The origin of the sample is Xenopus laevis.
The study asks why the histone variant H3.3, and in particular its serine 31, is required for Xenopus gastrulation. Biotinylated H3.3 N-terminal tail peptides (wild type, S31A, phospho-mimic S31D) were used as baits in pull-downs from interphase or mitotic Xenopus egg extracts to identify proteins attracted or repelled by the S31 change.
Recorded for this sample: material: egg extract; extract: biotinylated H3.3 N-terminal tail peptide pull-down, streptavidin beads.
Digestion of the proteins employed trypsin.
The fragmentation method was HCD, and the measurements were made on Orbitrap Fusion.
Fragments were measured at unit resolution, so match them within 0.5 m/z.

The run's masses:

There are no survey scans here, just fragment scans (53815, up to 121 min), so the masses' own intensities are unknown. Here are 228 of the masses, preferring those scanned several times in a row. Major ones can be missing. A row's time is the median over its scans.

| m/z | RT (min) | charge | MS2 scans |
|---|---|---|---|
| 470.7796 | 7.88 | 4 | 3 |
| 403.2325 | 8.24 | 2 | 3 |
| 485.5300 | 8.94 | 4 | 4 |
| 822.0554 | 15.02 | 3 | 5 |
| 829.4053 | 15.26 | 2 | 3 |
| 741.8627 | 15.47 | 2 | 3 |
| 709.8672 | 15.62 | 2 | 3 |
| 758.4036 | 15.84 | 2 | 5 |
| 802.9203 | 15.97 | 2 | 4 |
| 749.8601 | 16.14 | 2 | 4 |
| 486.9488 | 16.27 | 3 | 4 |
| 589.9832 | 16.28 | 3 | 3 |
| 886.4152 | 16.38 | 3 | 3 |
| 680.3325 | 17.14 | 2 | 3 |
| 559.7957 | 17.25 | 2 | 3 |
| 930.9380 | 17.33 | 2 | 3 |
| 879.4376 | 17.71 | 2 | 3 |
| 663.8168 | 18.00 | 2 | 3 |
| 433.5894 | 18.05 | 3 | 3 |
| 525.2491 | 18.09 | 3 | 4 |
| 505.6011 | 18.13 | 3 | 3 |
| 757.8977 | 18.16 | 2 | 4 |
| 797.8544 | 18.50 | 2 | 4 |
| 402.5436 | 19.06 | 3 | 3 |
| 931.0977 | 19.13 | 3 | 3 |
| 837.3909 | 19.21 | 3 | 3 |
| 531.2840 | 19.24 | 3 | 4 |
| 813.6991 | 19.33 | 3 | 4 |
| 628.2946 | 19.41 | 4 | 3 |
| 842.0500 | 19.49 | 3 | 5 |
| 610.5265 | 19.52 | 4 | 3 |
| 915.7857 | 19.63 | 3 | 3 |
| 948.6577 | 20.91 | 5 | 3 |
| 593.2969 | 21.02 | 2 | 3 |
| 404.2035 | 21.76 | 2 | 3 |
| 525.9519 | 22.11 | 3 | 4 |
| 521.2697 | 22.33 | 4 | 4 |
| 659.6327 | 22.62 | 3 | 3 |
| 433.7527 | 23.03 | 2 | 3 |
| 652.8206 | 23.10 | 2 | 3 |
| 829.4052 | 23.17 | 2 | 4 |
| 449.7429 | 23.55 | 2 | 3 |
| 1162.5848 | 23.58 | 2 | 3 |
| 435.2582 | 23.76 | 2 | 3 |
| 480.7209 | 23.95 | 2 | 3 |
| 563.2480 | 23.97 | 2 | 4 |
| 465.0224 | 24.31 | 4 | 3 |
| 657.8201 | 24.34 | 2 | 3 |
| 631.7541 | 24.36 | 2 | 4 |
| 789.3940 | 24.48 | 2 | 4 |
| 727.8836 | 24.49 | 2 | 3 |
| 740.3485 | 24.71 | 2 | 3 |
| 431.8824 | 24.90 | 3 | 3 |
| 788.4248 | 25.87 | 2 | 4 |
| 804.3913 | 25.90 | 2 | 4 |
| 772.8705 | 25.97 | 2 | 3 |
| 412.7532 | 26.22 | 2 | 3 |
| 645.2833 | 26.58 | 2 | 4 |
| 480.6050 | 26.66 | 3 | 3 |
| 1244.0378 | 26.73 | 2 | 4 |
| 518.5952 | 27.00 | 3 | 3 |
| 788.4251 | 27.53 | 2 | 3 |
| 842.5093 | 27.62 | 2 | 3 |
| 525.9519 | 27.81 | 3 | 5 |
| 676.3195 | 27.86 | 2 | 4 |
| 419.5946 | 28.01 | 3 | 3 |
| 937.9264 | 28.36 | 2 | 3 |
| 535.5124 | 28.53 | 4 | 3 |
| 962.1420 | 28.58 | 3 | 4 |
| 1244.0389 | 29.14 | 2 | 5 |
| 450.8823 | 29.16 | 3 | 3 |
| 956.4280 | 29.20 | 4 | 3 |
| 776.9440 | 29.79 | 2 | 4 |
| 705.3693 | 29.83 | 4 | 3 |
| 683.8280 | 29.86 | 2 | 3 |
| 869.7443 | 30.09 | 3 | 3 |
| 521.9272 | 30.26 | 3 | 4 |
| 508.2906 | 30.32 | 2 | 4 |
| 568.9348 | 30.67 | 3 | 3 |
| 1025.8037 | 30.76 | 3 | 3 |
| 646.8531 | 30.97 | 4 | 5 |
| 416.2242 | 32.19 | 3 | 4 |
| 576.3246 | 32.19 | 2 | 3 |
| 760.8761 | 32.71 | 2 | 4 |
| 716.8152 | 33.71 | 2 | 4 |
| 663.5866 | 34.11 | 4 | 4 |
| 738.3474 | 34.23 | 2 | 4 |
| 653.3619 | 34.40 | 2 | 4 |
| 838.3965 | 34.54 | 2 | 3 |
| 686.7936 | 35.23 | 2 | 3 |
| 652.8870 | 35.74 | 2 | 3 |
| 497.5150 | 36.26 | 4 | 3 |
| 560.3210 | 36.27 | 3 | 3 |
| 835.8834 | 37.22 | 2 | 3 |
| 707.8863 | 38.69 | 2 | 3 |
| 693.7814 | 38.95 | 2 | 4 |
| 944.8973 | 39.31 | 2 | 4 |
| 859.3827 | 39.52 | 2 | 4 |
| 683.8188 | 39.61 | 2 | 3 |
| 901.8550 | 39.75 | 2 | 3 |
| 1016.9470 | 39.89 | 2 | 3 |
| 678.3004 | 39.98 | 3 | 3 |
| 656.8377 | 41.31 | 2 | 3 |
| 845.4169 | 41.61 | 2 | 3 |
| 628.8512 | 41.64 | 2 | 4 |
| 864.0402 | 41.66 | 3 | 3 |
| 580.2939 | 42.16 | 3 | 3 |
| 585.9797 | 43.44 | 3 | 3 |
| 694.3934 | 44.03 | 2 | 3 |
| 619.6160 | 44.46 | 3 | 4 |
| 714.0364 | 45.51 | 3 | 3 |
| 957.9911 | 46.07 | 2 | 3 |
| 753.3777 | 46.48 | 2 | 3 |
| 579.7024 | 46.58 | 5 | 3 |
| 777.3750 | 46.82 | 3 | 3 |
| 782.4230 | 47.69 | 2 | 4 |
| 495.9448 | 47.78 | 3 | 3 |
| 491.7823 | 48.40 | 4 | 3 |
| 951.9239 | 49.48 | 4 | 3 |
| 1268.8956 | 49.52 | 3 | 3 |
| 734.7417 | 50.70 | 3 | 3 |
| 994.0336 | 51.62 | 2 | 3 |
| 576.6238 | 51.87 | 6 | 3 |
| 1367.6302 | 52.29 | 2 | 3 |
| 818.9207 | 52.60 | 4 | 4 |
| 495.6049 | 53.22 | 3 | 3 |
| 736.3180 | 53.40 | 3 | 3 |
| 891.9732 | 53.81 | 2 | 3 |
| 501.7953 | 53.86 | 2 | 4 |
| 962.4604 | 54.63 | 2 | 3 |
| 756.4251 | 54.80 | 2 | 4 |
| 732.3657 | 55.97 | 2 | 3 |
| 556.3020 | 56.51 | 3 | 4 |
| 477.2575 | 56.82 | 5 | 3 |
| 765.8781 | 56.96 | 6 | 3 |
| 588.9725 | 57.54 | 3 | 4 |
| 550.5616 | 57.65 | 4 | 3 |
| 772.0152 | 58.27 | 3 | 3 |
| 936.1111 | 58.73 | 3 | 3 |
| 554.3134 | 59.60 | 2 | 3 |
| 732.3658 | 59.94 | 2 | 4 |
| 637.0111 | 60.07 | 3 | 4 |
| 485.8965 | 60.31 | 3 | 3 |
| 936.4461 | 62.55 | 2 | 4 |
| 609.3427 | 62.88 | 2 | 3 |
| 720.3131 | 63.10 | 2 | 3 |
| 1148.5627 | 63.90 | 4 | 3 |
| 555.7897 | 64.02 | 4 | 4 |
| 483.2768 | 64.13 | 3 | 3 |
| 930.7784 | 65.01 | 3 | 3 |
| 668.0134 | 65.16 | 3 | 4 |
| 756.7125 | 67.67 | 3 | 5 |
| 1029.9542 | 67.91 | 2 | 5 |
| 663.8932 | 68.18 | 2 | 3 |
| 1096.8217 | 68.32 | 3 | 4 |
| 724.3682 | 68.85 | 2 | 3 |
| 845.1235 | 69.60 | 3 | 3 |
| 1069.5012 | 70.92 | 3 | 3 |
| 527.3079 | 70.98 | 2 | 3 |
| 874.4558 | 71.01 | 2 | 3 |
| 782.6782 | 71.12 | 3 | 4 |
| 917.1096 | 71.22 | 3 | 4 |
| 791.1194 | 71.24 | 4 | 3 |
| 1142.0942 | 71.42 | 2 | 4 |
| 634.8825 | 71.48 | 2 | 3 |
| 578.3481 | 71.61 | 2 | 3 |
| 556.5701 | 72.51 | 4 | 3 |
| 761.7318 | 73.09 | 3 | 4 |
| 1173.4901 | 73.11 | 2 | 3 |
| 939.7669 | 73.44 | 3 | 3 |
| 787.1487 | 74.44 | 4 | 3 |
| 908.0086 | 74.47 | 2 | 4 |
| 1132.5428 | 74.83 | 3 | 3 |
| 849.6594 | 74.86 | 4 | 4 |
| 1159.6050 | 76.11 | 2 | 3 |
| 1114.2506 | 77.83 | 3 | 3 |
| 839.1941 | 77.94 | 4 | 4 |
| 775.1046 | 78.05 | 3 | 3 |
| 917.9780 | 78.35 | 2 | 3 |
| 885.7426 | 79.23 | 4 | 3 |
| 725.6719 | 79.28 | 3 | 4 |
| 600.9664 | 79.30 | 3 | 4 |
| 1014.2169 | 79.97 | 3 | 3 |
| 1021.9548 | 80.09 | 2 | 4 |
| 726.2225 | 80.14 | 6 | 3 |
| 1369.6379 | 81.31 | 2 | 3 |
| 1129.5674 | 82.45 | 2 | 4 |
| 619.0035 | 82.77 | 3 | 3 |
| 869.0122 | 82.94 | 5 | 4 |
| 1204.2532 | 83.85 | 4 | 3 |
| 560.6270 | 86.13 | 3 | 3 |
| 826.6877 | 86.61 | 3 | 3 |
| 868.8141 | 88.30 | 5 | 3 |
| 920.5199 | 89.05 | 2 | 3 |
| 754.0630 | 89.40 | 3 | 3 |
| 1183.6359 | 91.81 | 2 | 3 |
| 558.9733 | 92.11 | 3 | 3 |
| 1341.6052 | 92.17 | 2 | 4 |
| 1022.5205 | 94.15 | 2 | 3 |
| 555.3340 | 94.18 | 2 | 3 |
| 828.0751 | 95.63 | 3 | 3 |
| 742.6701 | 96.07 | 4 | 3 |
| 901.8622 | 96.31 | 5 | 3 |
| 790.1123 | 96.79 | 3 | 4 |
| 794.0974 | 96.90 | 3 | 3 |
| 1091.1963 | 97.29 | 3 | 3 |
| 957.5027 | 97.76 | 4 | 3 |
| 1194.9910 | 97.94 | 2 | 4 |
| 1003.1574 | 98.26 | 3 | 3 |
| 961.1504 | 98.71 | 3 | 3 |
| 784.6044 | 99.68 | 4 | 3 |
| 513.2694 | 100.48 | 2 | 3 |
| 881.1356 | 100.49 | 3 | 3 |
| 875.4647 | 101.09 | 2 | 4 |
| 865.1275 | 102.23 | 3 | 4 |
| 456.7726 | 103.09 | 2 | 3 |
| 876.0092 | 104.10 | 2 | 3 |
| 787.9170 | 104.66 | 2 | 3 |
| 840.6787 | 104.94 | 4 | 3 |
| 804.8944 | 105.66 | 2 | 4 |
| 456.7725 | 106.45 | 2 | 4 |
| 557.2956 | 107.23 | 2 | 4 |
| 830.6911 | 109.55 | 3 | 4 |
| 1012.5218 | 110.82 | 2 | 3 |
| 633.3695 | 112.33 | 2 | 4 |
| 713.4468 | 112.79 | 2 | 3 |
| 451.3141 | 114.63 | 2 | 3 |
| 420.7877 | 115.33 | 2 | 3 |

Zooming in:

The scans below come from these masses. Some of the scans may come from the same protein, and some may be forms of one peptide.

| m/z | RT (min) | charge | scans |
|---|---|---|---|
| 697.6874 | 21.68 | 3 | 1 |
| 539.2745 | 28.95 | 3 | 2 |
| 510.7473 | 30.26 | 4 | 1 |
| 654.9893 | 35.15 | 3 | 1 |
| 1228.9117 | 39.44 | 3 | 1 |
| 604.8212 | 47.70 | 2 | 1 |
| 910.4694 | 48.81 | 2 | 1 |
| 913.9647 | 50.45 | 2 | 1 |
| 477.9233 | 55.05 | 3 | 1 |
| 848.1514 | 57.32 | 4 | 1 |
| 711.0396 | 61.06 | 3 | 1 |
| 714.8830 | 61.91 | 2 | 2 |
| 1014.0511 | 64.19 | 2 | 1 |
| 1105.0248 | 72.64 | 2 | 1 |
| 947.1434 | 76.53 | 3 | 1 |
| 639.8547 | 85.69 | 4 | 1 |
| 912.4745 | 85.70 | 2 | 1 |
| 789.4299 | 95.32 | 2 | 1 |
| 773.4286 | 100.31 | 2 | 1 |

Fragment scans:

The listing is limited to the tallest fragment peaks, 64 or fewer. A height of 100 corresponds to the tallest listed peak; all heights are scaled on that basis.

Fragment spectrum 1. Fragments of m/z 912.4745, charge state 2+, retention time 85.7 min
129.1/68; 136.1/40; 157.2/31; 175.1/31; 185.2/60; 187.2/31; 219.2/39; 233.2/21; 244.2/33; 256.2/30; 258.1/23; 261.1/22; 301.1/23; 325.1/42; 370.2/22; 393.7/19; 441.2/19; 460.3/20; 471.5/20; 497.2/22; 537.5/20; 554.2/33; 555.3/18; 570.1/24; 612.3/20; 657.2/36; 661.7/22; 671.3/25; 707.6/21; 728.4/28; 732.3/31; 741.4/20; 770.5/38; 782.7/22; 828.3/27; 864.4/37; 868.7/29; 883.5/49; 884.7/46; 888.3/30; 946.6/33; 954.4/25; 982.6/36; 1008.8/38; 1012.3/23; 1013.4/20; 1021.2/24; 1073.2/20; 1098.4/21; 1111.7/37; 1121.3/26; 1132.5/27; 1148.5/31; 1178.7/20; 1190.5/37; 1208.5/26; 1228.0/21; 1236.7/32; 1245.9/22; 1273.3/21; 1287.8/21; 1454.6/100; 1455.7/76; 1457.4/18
Best candidate: LAANPDMEVLLCGPVGPK
Assignment confidence: 0.99
Could also be: none
Peak annotations: 244.2 (y2); 301.1 (y3); 497.2 (y5); 554.2 (y6); 657.2 (y7); 770.5 (y8); 883.5 (y9); 982.6 (y10); 1111.7 (y11); 1454.6 (y14); 185.2 (b2); 256.2 (b3); 370.2 (b4); 129.1 (y1-18); 537.5 (y6-17); 157.2 (a2); 1455.7 (y14 isotope)

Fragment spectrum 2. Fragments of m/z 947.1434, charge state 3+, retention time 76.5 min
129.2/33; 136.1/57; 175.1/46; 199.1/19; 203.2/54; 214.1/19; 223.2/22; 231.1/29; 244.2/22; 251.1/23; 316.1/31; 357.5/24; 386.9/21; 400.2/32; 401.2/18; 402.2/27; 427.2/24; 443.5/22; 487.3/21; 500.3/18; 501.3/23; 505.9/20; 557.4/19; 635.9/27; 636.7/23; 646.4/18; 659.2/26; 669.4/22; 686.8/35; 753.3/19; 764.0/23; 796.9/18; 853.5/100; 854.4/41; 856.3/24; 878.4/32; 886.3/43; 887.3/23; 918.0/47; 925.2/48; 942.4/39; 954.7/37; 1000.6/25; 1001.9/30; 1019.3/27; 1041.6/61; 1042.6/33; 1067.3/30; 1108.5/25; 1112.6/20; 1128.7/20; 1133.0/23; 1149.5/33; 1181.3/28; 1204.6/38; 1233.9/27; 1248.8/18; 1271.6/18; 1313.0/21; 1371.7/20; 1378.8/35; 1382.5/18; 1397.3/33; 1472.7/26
Best candidate: LTGMNESSDTIVVNSSYSTPQIIVQR
Assignment confidence: 0.90
Could also be: none
Peak annotations: 175.1 (y1); 402.2 (y3); 853.5 (y7); 427.2 (y7^2); 954.7 (y8); 1041.6 (y9); 1204.6 (y10); 1378.8 (y12); 796.9 (y14^2); 1313.0 (y24^2); 1149.5 (b11); 1248.8 (b12); 500.3 (b5-17); 244.2 (a3); 646.4 (b6 or y11^2); 136.1 (imm Y); 854.4 (y7 isotope)

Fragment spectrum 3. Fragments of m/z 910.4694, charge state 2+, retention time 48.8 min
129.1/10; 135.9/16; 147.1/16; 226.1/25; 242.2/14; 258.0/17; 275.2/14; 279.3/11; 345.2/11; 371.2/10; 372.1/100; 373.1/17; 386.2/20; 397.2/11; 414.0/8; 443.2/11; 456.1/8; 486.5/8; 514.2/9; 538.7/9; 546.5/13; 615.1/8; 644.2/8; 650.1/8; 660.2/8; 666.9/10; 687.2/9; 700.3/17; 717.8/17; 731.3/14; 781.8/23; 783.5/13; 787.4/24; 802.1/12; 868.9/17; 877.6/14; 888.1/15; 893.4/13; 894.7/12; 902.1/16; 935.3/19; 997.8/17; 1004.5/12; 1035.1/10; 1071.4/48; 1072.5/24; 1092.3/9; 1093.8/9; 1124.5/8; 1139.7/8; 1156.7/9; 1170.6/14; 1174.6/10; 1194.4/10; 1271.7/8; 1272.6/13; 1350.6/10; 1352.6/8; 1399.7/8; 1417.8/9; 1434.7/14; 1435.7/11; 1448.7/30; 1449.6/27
Best candidate: SGLQYTVHFGSSLAPGAK
Assignment confidence: 0.99
Could also be: none
Peak annotations: 147.1 (y1); 275.2 (y3); 372.1 (y4); 443.2 (y5); 787.4 (y9); 1071.4 (y11); 1170.6 (y12); 1271.7 (y13); 1434.7 (y14); 717.8 (y14^2); 781.8 (y15^2); 258.0 (b3); 386.2 (b4); 1448.7 (b14); 731.3 (b7-18); 135.9 (imm Y); 373.1 (y4 isotope); 1072.5 (y11 isotope); 1435.7 (y14 isotope); 1449.6 (b14 isotope)

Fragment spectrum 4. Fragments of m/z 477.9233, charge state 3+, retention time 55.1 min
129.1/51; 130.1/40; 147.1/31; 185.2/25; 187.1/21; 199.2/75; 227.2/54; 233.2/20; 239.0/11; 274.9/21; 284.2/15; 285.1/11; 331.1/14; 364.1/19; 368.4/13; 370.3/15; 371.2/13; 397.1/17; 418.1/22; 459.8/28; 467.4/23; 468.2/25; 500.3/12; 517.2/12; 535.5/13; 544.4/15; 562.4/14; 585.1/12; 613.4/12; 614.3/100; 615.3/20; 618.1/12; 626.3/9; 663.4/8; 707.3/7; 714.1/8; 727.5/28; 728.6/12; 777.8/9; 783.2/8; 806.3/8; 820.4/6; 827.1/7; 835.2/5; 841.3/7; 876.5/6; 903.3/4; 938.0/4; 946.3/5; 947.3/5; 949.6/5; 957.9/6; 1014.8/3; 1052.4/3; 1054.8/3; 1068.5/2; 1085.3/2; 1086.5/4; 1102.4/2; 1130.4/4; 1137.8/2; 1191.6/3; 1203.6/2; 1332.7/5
Best candidate: NQRVNDSISSAIK
Assignment confidence: 0.80
Could also be: something unlisted - 0.20
Peak annotations: 147.1 (y1); 331.1 (y3); 418.1 (y4); 618.1 (y6); 820.4 (y8); 468.2 (y9^2); 517.2 (y10^2); 727.5 (b6); 364.1 (b6^2); 129.1 (y1-18); 728.6 (b6 isotope)

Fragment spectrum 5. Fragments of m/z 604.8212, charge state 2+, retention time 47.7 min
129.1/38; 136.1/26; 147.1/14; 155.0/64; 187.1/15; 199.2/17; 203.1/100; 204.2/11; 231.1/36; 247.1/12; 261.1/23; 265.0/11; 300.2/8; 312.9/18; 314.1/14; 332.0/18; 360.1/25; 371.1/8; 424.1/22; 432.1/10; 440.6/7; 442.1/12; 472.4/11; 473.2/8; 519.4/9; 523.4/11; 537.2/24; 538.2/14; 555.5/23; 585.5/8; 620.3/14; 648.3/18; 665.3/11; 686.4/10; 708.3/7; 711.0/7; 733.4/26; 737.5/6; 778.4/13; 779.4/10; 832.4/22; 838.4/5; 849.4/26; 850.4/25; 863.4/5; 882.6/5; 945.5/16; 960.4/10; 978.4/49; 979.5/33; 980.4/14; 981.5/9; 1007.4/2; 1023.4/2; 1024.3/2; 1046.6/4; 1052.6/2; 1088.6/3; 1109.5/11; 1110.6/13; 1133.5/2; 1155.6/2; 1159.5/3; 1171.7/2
Best candidate: VMEALQLYNK
Assignment confidence: 0.99
Could also be: none
Peak annotations: 147.1 (y1); 261.1 (y2); 424.1 (y3); 537.2 (y4); 665.3 (y5); 778.4 (y6); 849.4 (y7); 978.4 (y8); 1109.5 (y9); 555.5 (y9^2); 231.1 (b2); 360.1 (b3); 129.1 (y1-18); 832.4 (y7-17); 203.1 (a2); 136.1 (imm Y); 979.5 (y8 isotope)

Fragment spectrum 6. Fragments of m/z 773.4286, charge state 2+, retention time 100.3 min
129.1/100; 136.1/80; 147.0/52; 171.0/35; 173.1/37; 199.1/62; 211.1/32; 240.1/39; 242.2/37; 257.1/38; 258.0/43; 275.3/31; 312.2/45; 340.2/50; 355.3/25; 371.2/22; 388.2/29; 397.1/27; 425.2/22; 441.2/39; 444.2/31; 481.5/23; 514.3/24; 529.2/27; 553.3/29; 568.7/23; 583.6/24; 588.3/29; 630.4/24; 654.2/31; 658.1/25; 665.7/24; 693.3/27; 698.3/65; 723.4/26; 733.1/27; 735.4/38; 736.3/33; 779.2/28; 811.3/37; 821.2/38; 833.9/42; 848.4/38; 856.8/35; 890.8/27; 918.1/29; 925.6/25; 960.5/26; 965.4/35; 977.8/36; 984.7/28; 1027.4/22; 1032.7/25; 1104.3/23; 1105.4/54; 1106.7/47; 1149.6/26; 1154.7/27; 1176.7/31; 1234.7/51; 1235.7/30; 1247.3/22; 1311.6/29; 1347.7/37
Best candidate: TPLEQEIFSILQK
Assignment confidence: 0.99
Could also be: none
Peak annotations: 147.0 (y1); 275.3 (y2); 388.2 (y3); 588.3 (y5); 735.4 (y6); 848.4 (y7); 425.2 (y7^2); 1105.4 (y9); 553.3 (y9^2); 1234.7 (y10); 1347.7 (y11); 199.1 (b2); 312.2 (b3); 441.2 (b4); 698.3 (b6); 811.3 (b7); 129.1 (y1-18); 257.1 (y2-18); 371.2 (y3-17); 960.5 (y8-17); 1027.4 (b9-18); 171.0 (a2); 1235.7 (y10 isotope)

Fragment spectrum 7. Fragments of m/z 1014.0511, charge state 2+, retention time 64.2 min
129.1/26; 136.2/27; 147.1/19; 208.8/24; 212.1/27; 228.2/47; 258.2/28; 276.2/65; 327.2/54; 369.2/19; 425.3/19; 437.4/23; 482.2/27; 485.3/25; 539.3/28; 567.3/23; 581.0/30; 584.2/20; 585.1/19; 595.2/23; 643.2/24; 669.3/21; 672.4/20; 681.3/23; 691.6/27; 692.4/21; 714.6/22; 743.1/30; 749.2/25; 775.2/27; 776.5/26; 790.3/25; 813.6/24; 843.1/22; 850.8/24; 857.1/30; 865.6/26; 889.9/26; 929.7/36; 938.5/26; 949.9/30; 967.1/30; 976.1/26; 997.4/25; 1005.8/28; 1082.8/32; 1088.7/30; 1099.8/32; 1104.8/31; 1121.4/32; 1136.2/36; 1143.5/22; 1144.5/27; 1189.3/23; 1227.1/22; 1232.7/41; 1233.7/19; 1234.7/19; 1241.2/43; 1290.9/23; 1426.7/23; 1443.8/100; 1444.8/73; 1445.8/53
Best candidate: LNVADAPNPVVFVATKDTR
Assignment confidence: 0.90
Could also be: none
Peak annotations: 276.2 (y2); 790.3 (y7); 1232.7 (y11); 1443.8 (y13); 228.2 (b2); 327.2 (b3); 584.2 (b6); 681.3 (b7); 258.2 (y2-18); 1426.7 (y13-17); 567.3 (b6-17); 485.3 (a5); 1233.7 (y11 isotope); 1444.8 (y13 isotope)

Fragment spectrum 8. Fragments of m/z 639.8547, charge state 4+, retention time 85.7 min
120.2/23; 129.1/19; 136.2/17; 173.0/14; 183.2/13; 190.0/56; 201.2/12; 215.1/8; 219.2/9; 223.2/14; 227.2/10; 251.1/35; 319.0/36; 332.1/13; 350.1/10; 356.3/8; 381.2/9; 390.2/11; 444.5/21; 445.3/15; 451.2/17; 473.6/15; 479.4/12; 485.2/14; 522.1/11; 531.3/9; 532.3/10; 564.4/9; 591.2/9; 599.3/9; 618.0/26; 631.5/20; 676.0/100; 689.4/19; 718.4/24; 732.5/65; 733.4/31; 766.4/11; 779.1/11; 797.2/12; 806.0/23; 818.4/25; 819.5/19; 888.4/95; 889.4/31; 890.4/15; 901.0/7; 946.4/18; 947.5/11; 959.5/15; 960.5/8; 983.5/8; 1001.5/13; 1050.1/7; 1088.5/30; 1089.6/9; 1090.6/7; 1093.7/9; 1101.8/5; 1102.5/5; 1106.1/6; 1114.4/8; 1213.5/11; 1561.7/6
Best candidate: HLVMKDVRSAVNLFQEASSLLAK
Assignment confidence: 0.99
Could also be: none
Peak annotations: 444.5 (y4); 531.3 (y5); 689.4 (y7); 818.4 (y8); 946.4 (y9); 1093.7 (y10); 251.1 (b2); 350.1 (b3); 676.0 (b12^2); 451.2 (b12^3); 732.5 (b13^2); 806.0 (b14^2); 129.1 (y1-18); 201.2 (y2-17); 332.1 (b3-18); 591.2 (b5-18); 120.2 (imm F); 947.5 (y9 isotope)

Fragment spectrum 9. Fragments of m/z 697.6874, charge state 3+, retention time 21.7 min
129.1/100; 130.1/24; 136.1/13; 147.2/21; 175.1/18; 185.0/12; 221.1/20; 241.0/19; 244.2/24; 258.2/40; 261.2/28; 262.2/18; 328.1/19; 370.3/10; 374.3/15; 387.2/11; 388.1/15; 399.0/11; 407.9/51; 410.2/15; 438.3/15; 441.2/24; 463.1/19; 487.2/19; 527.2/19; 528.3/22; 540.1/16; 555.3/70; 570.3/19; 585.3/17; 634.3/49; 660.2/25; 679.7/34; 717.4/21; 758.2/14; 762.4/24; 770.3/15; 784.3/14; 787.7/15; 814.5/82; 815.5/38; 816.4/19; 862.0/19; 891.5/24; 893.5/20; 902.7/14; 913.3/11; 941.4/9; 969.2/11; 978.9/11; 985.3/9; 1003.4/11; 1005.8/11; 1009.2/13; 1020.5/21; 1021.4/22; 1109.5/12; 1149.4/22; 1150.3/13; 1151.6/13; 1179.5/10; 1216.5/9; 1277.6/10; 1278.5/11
Best candidate: KFEEVEEEEQPTEIKVK
Assignment confidence: 0.99
Could also be: none
Peak annotations: 147.2 (y1); 374.3 (y3); 244.2 (y4^2); 717.4 (y6); 814.5 (y7); 407.9 (y7^2); 762.4 (b6); 891.5 (b7); 1020.5 (b8); 1149.4 (b9); 1277.6 (b10); 129.1 (y1-18); 258.2 (b2-18); 387.2 (b3-18); 388.1 (b3-17); 487.2 (y4 or y12^3); 815.5 (y7 isotope); 1150.3 (b9 isotope)

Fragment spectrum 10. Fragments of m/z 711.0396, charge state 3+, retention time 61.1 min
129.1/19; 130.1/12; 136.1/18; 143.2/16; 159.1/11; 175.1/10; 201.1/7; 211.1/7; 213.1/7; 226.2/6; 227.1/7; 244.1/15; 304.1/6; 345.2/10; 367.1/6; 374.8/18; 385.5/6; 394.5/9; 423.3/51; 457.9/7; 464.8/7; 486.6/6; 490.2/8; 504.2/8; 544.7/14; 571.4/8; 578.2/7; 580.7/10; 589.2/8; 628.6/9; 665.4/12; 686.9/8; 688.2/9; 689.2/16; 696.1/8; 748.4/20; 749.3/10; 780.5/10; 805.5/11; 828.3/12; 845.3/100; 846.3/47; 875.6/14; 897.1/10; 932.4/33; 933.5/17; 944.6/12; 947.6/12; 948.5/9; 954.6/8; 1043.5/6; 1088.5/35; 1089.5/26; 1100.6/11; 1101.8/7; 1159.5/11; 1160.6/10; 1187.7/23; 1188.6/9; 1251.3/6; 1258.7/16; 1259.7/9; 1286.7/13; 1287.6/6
Best candidate: RAFDAQVSGVGVVPPFSANGR
Assignment confidence: 0.99
Could also be: none
Peak annotations: 175.1 (y1); 504.2 (y5); 748.4 (y7); 374.8 (y7^2); 845.3 (y8); 423.3 (y8^2); 944.6 (y9); 1043.5 (y10); 1100.6 (y11); 628.6 (y13^2); 490.2 (b4); 689.2 (b6); 345.2 (b6^2); 875.6 (b8); 932.4 (b9); 1088.5 (b11); 544.7 (b11^2); 1187.7 (b12); 1286.7 (b13); 828.3 (y8-17); 211.1 (b2-17); 805.5 (b16-18^2); 129.1 (a1); 749.3 (y7 isotope); 846.3 (y8 isotope); 933.5 (b9 isotope); 1089.5 (b11 isotope); 1188.6 (b12 isotope); 1287.6 (b13 isotope)

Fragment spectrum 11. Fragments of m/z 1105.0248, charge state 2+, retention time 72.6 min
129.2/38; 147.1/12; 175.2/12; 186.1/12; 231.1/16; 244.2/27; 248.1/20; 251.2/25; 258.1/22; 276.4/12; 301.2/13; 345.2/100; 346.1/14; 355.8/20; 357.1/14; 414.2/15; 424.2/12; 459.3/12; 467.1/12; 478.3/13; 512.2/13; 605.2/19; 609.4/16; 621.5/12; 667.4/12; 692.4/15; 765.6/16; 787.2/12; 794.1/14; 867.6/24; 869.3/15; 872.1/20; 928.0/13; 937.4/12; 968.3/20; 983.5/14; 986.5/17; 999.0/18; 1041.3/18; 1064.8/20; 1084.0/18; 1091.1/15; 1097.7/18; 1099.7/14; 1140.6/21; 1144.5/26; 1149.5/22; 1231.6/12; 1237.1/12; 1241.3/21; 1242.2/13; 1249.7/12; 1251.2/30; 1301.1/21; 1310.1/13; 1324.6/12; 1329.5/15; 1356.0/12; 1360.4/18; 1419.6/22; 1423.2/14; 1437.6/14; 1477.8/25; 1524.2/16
Best candidate: QFVTFEGNHYFFSPYPTK
Assignment confidence: 0.99
Could also be: none
Peak annotations: 147.1 (y1); 345.2 (y3); 692.4 (y6); 986.5 (y8); 1149.5 (y9); 867.6 (y14^2); 1041.3 (y17^2); 276.4 (b2); 129.2 (y1-18); 231.1 (y2-17); 258.1 (b2-18); 357.1 (b3-18); 459.3 (b4-17); 248.1 (y2 or a2); 605.2 (y5 or b5-18)

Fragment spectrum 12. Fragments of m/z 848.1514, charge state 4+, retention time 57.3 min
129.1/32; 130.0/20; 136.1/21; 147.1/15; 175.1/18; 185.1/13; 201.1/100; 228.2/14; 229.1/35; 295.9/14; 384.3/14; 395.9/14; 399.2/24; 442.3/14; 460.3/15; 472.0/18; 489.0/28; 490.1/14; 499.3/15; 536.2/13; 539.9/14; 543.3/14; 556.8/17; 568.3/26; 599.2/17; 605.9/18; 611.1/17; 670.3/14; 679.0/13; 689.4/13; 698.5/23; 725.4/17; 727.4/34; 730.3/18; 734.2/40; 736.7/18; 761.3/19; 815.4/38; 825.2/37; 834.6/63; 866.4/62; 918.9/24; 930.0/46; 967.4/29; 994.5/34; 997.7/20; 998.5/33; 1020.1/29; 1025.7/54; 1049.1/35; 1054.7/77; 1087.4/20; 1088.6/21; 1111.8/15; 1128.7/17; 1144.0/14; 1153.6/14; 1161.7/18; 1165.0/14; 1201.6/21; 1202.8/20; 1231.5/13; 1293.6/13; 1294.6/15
Best candidate: DISSSLNSLADSNAREFEDESKQPAVGETHR
Assignment confidence: 0.99
Could also be: none
Peak annotations: 175.1 (y1); 599.2 (y5); 698.5 (y6); 866.4 (y8); 994.5 (y9); 727.4 (y13^2); 734.2 (y19^3); 1144.0 (y20^2); 1201.6 (y21^2); 825.2 (y22^3); 1293.6 (y23^2); 1025.7 (y28^3); 1054.7 (y29^3); 229.1 (b2); 201.1 (a2); 689.4 (a7); 930.0 (y16^2 or y25^3)

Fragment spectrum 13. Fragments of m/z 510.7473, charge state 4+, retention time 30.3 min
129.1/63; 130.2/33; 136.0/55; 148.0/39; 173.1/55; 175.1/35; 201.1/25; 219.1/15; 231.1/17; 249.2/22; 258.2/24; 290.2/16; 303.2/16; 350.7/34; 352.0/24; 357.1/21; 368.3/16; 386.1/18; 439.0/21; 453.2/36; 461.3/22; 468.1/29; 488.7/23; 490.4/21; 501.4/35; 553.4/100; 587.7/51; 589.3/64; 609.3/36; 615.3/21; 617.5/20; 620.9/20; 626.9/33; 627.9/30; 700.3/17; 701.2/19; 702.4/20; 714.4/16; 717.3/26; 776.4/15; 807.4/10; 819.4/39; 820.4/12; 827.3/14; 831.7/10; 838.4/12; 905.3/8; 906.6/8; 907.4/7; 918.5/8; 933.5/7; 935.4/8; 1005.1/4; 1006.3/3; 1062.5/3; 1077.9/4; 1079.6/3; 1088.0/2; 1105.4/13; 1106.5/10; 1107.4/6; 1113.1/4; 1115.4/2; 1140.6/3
Best candidate: GDYHRYLAEFAQGNDRK
Assignment confidence: 0.90
Could also be: none
Peak annotations: 303.2 (y2); 589.3 (y5); 717.3 (y6); 935.4 (y8); 468.1 (y8^2); 173.1 (b2); 905.3 (b7); 453.2 (b7^2); 488.7 (b8^2); 1105.4 (b9); 553.4 (b9^2); 626.9 (b10^2); 129.1 (y1-18); 700.3 (y6-17); 136.0 (imm Y); 1106.5 (b9 isotope)

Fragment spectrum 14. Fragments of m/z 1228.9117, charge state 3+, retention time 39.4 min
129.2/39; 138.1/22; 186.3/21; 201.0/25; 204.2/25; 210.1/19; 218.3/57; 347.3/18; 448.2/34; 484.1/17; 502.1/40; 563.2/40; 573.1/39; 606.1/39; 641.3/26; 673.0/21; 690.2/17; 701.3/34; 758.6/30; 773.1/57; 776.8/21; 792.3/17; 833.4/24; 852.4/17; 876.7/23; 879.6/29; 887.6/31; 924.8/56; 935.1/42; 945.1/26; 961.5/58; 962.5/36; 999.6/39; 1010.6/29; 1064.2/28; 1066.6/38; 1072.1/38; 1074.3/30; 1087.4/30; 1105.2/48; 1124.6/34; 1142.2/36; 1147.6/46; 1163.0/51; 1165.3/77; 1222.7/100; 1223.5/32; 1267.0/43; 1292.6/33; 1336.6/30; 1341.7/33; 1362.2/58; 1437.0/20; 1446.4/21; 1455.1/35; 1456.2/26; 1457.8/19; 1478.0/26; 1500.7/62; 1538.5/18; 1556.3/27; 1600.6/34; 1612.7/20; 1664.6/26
Best candidate: AEETAALSTEKTEDTSTAPSTSAEKADGIDIDTEAK via the M+1 peak
Assignment confidence: 0.90
Could also be: none
Peak annotations: 218.3 (y2); 347.3 (y3); 448.2 (y4); 563.2 (y5); 961.5 (y9); 1147.6 (y11); 924.8 (y18^2); 1010.6 (y20^2); 1556.3 (y30^2); 201.0 (b2); 502.1 (b5); 573.1 (b6); 773.1 (b8); 1664.6 (b16); 1105.2 (b22^2); 1362.2 (b27^2); 129.2 (y1-18); 484.1 (b5-18); 1222.7 (p-18^3); 962.5 (y9 isotope)

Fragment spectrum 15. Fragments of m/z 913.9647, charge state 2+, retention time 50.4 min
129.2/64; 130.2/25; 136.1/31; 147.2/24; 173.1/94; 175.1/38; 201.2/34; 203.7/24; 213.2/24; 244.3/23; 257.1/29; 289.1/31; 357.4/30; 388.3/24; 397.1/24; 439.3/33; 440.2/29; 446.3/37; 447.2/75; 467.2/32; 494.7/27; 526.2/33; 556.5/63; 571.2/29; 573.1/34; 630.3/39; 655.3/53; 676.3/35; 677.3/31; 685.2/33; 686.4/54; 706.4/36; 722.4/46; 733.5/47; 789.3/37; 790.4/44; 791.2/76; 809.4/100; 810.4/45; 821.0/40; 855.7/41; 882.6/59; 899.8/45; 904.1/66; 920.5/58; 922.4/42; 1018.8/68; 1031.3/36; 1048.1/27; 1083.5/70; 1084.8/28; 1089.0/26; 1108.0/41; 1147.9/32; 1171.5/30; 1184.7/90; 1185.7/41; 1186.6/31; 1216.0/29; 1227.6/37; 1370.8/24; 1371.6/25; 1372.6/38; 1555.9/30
Best candidate: TVAGGAWTYNTTSAVTVK
Assignment confidence: 0.90
Could also be: none
Peak annotations: 147.2 (y1); 446.3 (y4); 920.5 (y9); 1083.5 (y10); 1184.7 (y11); 1370.8 (y12); 1555.9 (y15); 201.2 (b2); 173.1 (a2); 244.3 (a3); 136.1 (imm Y); 1185.7 (y11 isotope); 1371.6 (y12 isotope)

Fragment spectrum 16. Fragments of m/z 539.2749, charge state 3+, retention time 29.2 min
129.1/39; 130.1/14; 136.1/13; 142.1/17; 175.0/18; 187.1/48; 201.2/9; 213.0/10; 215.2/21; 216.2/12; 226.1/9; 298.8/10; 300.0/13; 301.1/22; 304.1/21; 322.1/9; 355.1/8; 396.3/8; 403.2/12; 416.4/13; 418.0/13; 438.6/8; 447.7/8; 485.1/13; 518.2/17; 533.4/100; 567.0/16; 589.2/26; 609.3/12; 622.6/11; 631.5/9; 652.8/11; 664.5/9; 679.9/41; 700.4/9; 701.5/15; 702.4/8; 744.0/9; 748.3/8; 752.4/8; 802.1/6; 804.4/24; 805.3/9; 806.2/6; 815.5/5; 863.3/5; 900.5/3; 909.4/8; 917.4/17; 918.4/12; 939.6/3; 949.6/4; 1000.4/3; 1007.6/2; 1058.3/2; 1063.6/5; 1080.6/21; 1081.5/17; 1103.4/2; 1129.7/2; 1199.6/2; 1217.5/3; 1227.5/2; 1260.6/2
Best candidate: no reliable match

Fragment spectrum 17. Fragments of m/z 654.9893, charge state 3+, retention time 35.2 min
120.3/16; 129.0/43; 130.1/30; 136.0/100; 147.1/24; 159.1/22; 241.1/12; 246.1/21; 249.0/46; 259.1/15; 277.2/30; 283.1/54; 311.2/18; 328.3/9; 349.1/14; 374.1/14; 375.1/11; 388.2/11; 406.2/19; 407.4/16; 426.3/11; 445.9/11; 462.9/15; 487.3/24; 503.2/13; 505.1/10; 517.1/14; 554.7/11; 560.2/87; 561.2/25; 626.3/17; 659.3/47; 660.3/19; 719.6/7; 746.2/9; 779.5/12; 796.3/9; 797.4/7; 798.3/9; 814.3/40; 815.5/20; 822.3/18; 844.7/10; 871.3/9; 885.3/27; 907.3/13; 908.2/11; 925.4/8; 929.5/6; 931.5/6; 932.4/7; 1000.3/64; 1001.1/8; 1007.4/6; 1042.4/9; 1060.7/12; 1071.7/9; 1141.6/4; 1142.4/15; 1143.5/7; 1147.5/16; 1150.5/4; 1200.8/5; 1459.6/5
Against scan 9, the neutral mass is about 128.09 Da lighter. Shared peaks include that scan's y1 and y7. Moved by the same mass: scan 9's y3 to 246.1 (y2 here).
Best candidate: FEEVEEEEQPTEIKVK
Assignment confidence: 0.99
Could also be: none
Peak annotations: 147.1 (y1); 246.1 (y2); 487.3 (y4); 814.3 (y7); 1071.7 (y9); 1200.8 (y10); 779.5 (y13^2); 277.2 (b2); 406.2 (b3); 505.1 (b4); 129.0 (y1-18); 925.4 (y8-17); 462.9 (y8-18^2); 259.1 (b2-18); 388.2 (b3-18); 1459.6 (b12-17); 249.0 (a2); 815.5 (y7 isotope)

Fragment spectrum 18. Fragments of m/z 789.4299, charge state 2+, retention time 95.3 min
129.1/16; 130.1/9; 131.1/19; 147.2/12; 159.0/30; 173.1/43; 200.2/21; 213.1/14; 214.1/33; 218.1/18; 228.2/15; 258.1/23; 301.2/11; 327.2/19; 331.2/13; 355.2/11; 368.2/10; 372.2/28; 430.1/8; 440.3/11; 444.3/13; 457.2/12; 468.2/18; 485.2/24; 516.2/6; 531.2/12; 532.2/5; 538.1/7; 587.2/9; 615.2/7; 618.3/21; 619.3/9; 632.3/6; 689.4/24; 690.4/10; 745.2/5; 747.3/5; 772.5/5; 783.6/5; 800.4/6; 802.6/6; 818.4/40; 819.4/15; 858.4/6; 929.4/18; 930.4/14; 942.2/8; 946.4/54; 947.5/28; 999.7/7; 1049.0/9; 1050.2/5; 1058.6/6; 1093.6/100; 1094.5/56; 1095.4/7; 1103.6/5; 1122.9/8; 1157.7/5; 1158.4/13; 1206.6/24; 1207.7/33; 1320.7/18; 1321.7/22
Relative to scan 8, this peptide measures about 978.54 Da lighter. Recurring here: scan 8's y4, y5, y7, y8, y9 and y10.
Best candidate: SAVNLFQEASSLLAK
Assignment confidence: 0.99
Could also be: none
Peak annotations: 147.2 (y1); 218.1 (y2); 331.2 (y3); 444.3 (y4); 531.2 (y5); 618.3 (y6); 689.4 (y7); 818.4 (y8); 946.4 (y9); 1093.6 (y10); 1206.6 (y11); 1320.7 (y12); 159.0 (b2); 258.1 (b3); 372.2 (b4); 485.2 (b5); 632.3 (b6); 129.1 (y1-18); 200.2 (y2-18); 800.4 (y8-18); 929.4 (y9-17); 355.2 (b4-17); 468.2 (b5-17); 615.2 (b6-17); 131.1 (a2); 457.2 (a5); 532.2 (y5 isotope); 619.3 (y6 isotope); 690.4 (y7 isotope); 819.4 (y8 isotope); 947.5 (y9 isotope); 1094.5 (y10 isotope)

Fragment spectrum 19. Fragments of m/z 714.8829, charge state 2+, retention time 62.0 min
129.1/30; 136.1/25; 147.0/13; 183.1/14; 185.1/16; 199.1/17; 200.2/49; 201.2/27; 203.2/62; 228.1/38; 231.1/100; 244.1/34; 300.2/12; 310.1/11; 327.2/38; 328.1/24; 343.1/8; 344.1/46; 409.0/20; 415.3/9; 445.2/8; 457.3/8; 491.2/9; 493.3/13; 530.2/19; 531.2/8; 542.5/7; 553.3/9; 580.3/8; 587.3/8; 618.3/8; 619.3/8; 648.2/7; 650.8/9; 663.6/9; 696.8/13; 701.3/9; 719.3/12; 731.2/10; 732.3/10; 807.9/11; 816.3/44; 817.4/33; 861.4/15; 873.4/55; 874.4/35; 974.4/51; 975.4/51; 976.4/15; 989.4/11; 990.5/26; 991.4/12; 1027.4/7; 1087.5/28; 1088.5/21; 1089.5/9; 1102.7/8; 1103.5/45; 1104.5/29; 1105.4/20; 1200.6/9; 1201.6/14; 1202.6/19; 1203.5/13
Best candidate: NLVLEEISESAPK
Assignment confidence: 0.90
Could also be: none
Peak annotations: 147.0 (y1); 244.1 (y2); 618.3 (y6); 731.2 (y7); 989.4 (y9); 1102.7 (y10); 1201.6 (y11); 228.1 (b2); 327.2 (b3); 1027.4 (b9); 129.1 (y1-18); 310.1 (b3-17); 200.2 (a2)

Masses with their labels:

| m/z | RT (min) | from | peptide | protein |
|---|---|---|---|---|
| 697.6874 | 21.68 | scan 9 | KFEEVEEEEQPTEIKVK | nop58.L |
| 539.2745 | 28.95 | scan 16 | unassigned | - |
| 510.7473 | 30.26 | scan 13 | GDYHRYLAEFAQGNDRK | - |
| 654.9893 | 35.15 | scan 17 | FEEVEEEEQPTEIKVK | nop58.L |
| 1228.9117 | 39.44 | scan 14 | AEETAALSTEKTEDTSTAPSTSAEKADGIDIDTEAK via the M+1 peak | Histone-binding protein N1/N2 (P06180) |
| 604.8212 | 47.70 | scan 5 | VMEALQLYNK | Signal transducing adapter molecule 2 (A0A974H1J4) |
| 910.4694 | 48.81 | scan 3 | SGLQYTVHFGSSLAPGAK | rpn1.S |
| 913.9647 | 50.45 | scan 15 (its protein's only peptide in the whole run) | TVAGGAWTYNTTSAVTVK | Large ribosomal subunit protein eL43 (A0A974BNG0) (rests on one peptide) |
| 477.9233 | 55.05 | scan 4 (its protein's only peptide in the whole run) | NQRVNDSISSAIK (uncertain) | Olfactory receptor (A0A974I4Y7), if the peptide is right (rests on one peptide) |
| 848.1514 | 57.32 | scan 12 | DISSSLNSLADSNAREFEDESKQPAVGETHR | Metastasis-associated protein MTA2 (A0A974D313) |
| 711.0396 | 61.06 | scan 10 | RAFDAQVSGVGVVPPFSANGR | Metastasis-associated protein MTA2 (A0A974D313) |
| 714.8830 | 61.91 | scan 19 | NLVLEEISESAPK | Signal transducing adapter molecule 2 (A0A974H1J4) |
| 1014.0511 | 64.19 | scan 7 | LNVADAPNPVVFVATKDTR | Metastasis-associated protein MTA2 (A0A974D313) |
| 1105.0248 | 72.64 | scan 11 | QFVTFEGNHYFFSPYPTK | rpn1.S |
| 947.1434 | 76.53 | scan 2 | LTGMNESSDTIVVNSSYSTPQIIVQR | ap3b1.L |
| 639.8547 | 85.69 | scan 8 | HLVMKDVRSAVNLFQEASSLLAK | Histone-binding protein N1/N2 (P06180) |
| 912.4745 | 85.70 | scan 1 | LAANPDMEVLLCGPVGPK | adpgkl.L |
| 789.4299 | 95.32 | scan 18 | SAVNLFQEASSLLAK | Histone-binding protein N1/N2 (P06180) |
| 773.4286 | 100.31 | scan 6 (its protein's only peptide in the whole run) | TPLEQEIFSILQK | utp14a.L (rests on one peptide) |

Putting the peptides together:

- Scans 3 and 11: 2 peptides of Dolichyl-diphosphooligosaccharide--protein glycosyltransferase subunit 1 (rpn1.S, Q7ZX69). These scans cover residues 97-114 and 140-157 of its 595 residues.
- Scans 5 and 19: 2 peptides of Signal transducing adapter molecule 2 (XELAEV_18047095mg, A0A974H1J4). These scans cover residues 239-251 and 321-330 of its 492 residues.
- Scans 7, 10 and 12: 3 peptides of Metastasis-associated protein MTA2 (XELAEV_18022251mg, A0A974D313). These scans cover residues 104-134, 612-632 and 651-669 of its 724 residues.
- Scans 8, 14 and 18: 3 peptides of Histone-binding protein N1/N2 (P06180). These scans cover residues 2-37 and 46-68 of its 590 residues.
- Scans 9 and 17: 2 peptides of Nucleolar protein 58 (nop58.L, Q0P3Q8). These scans cover residues 445-461 of its 534 residues.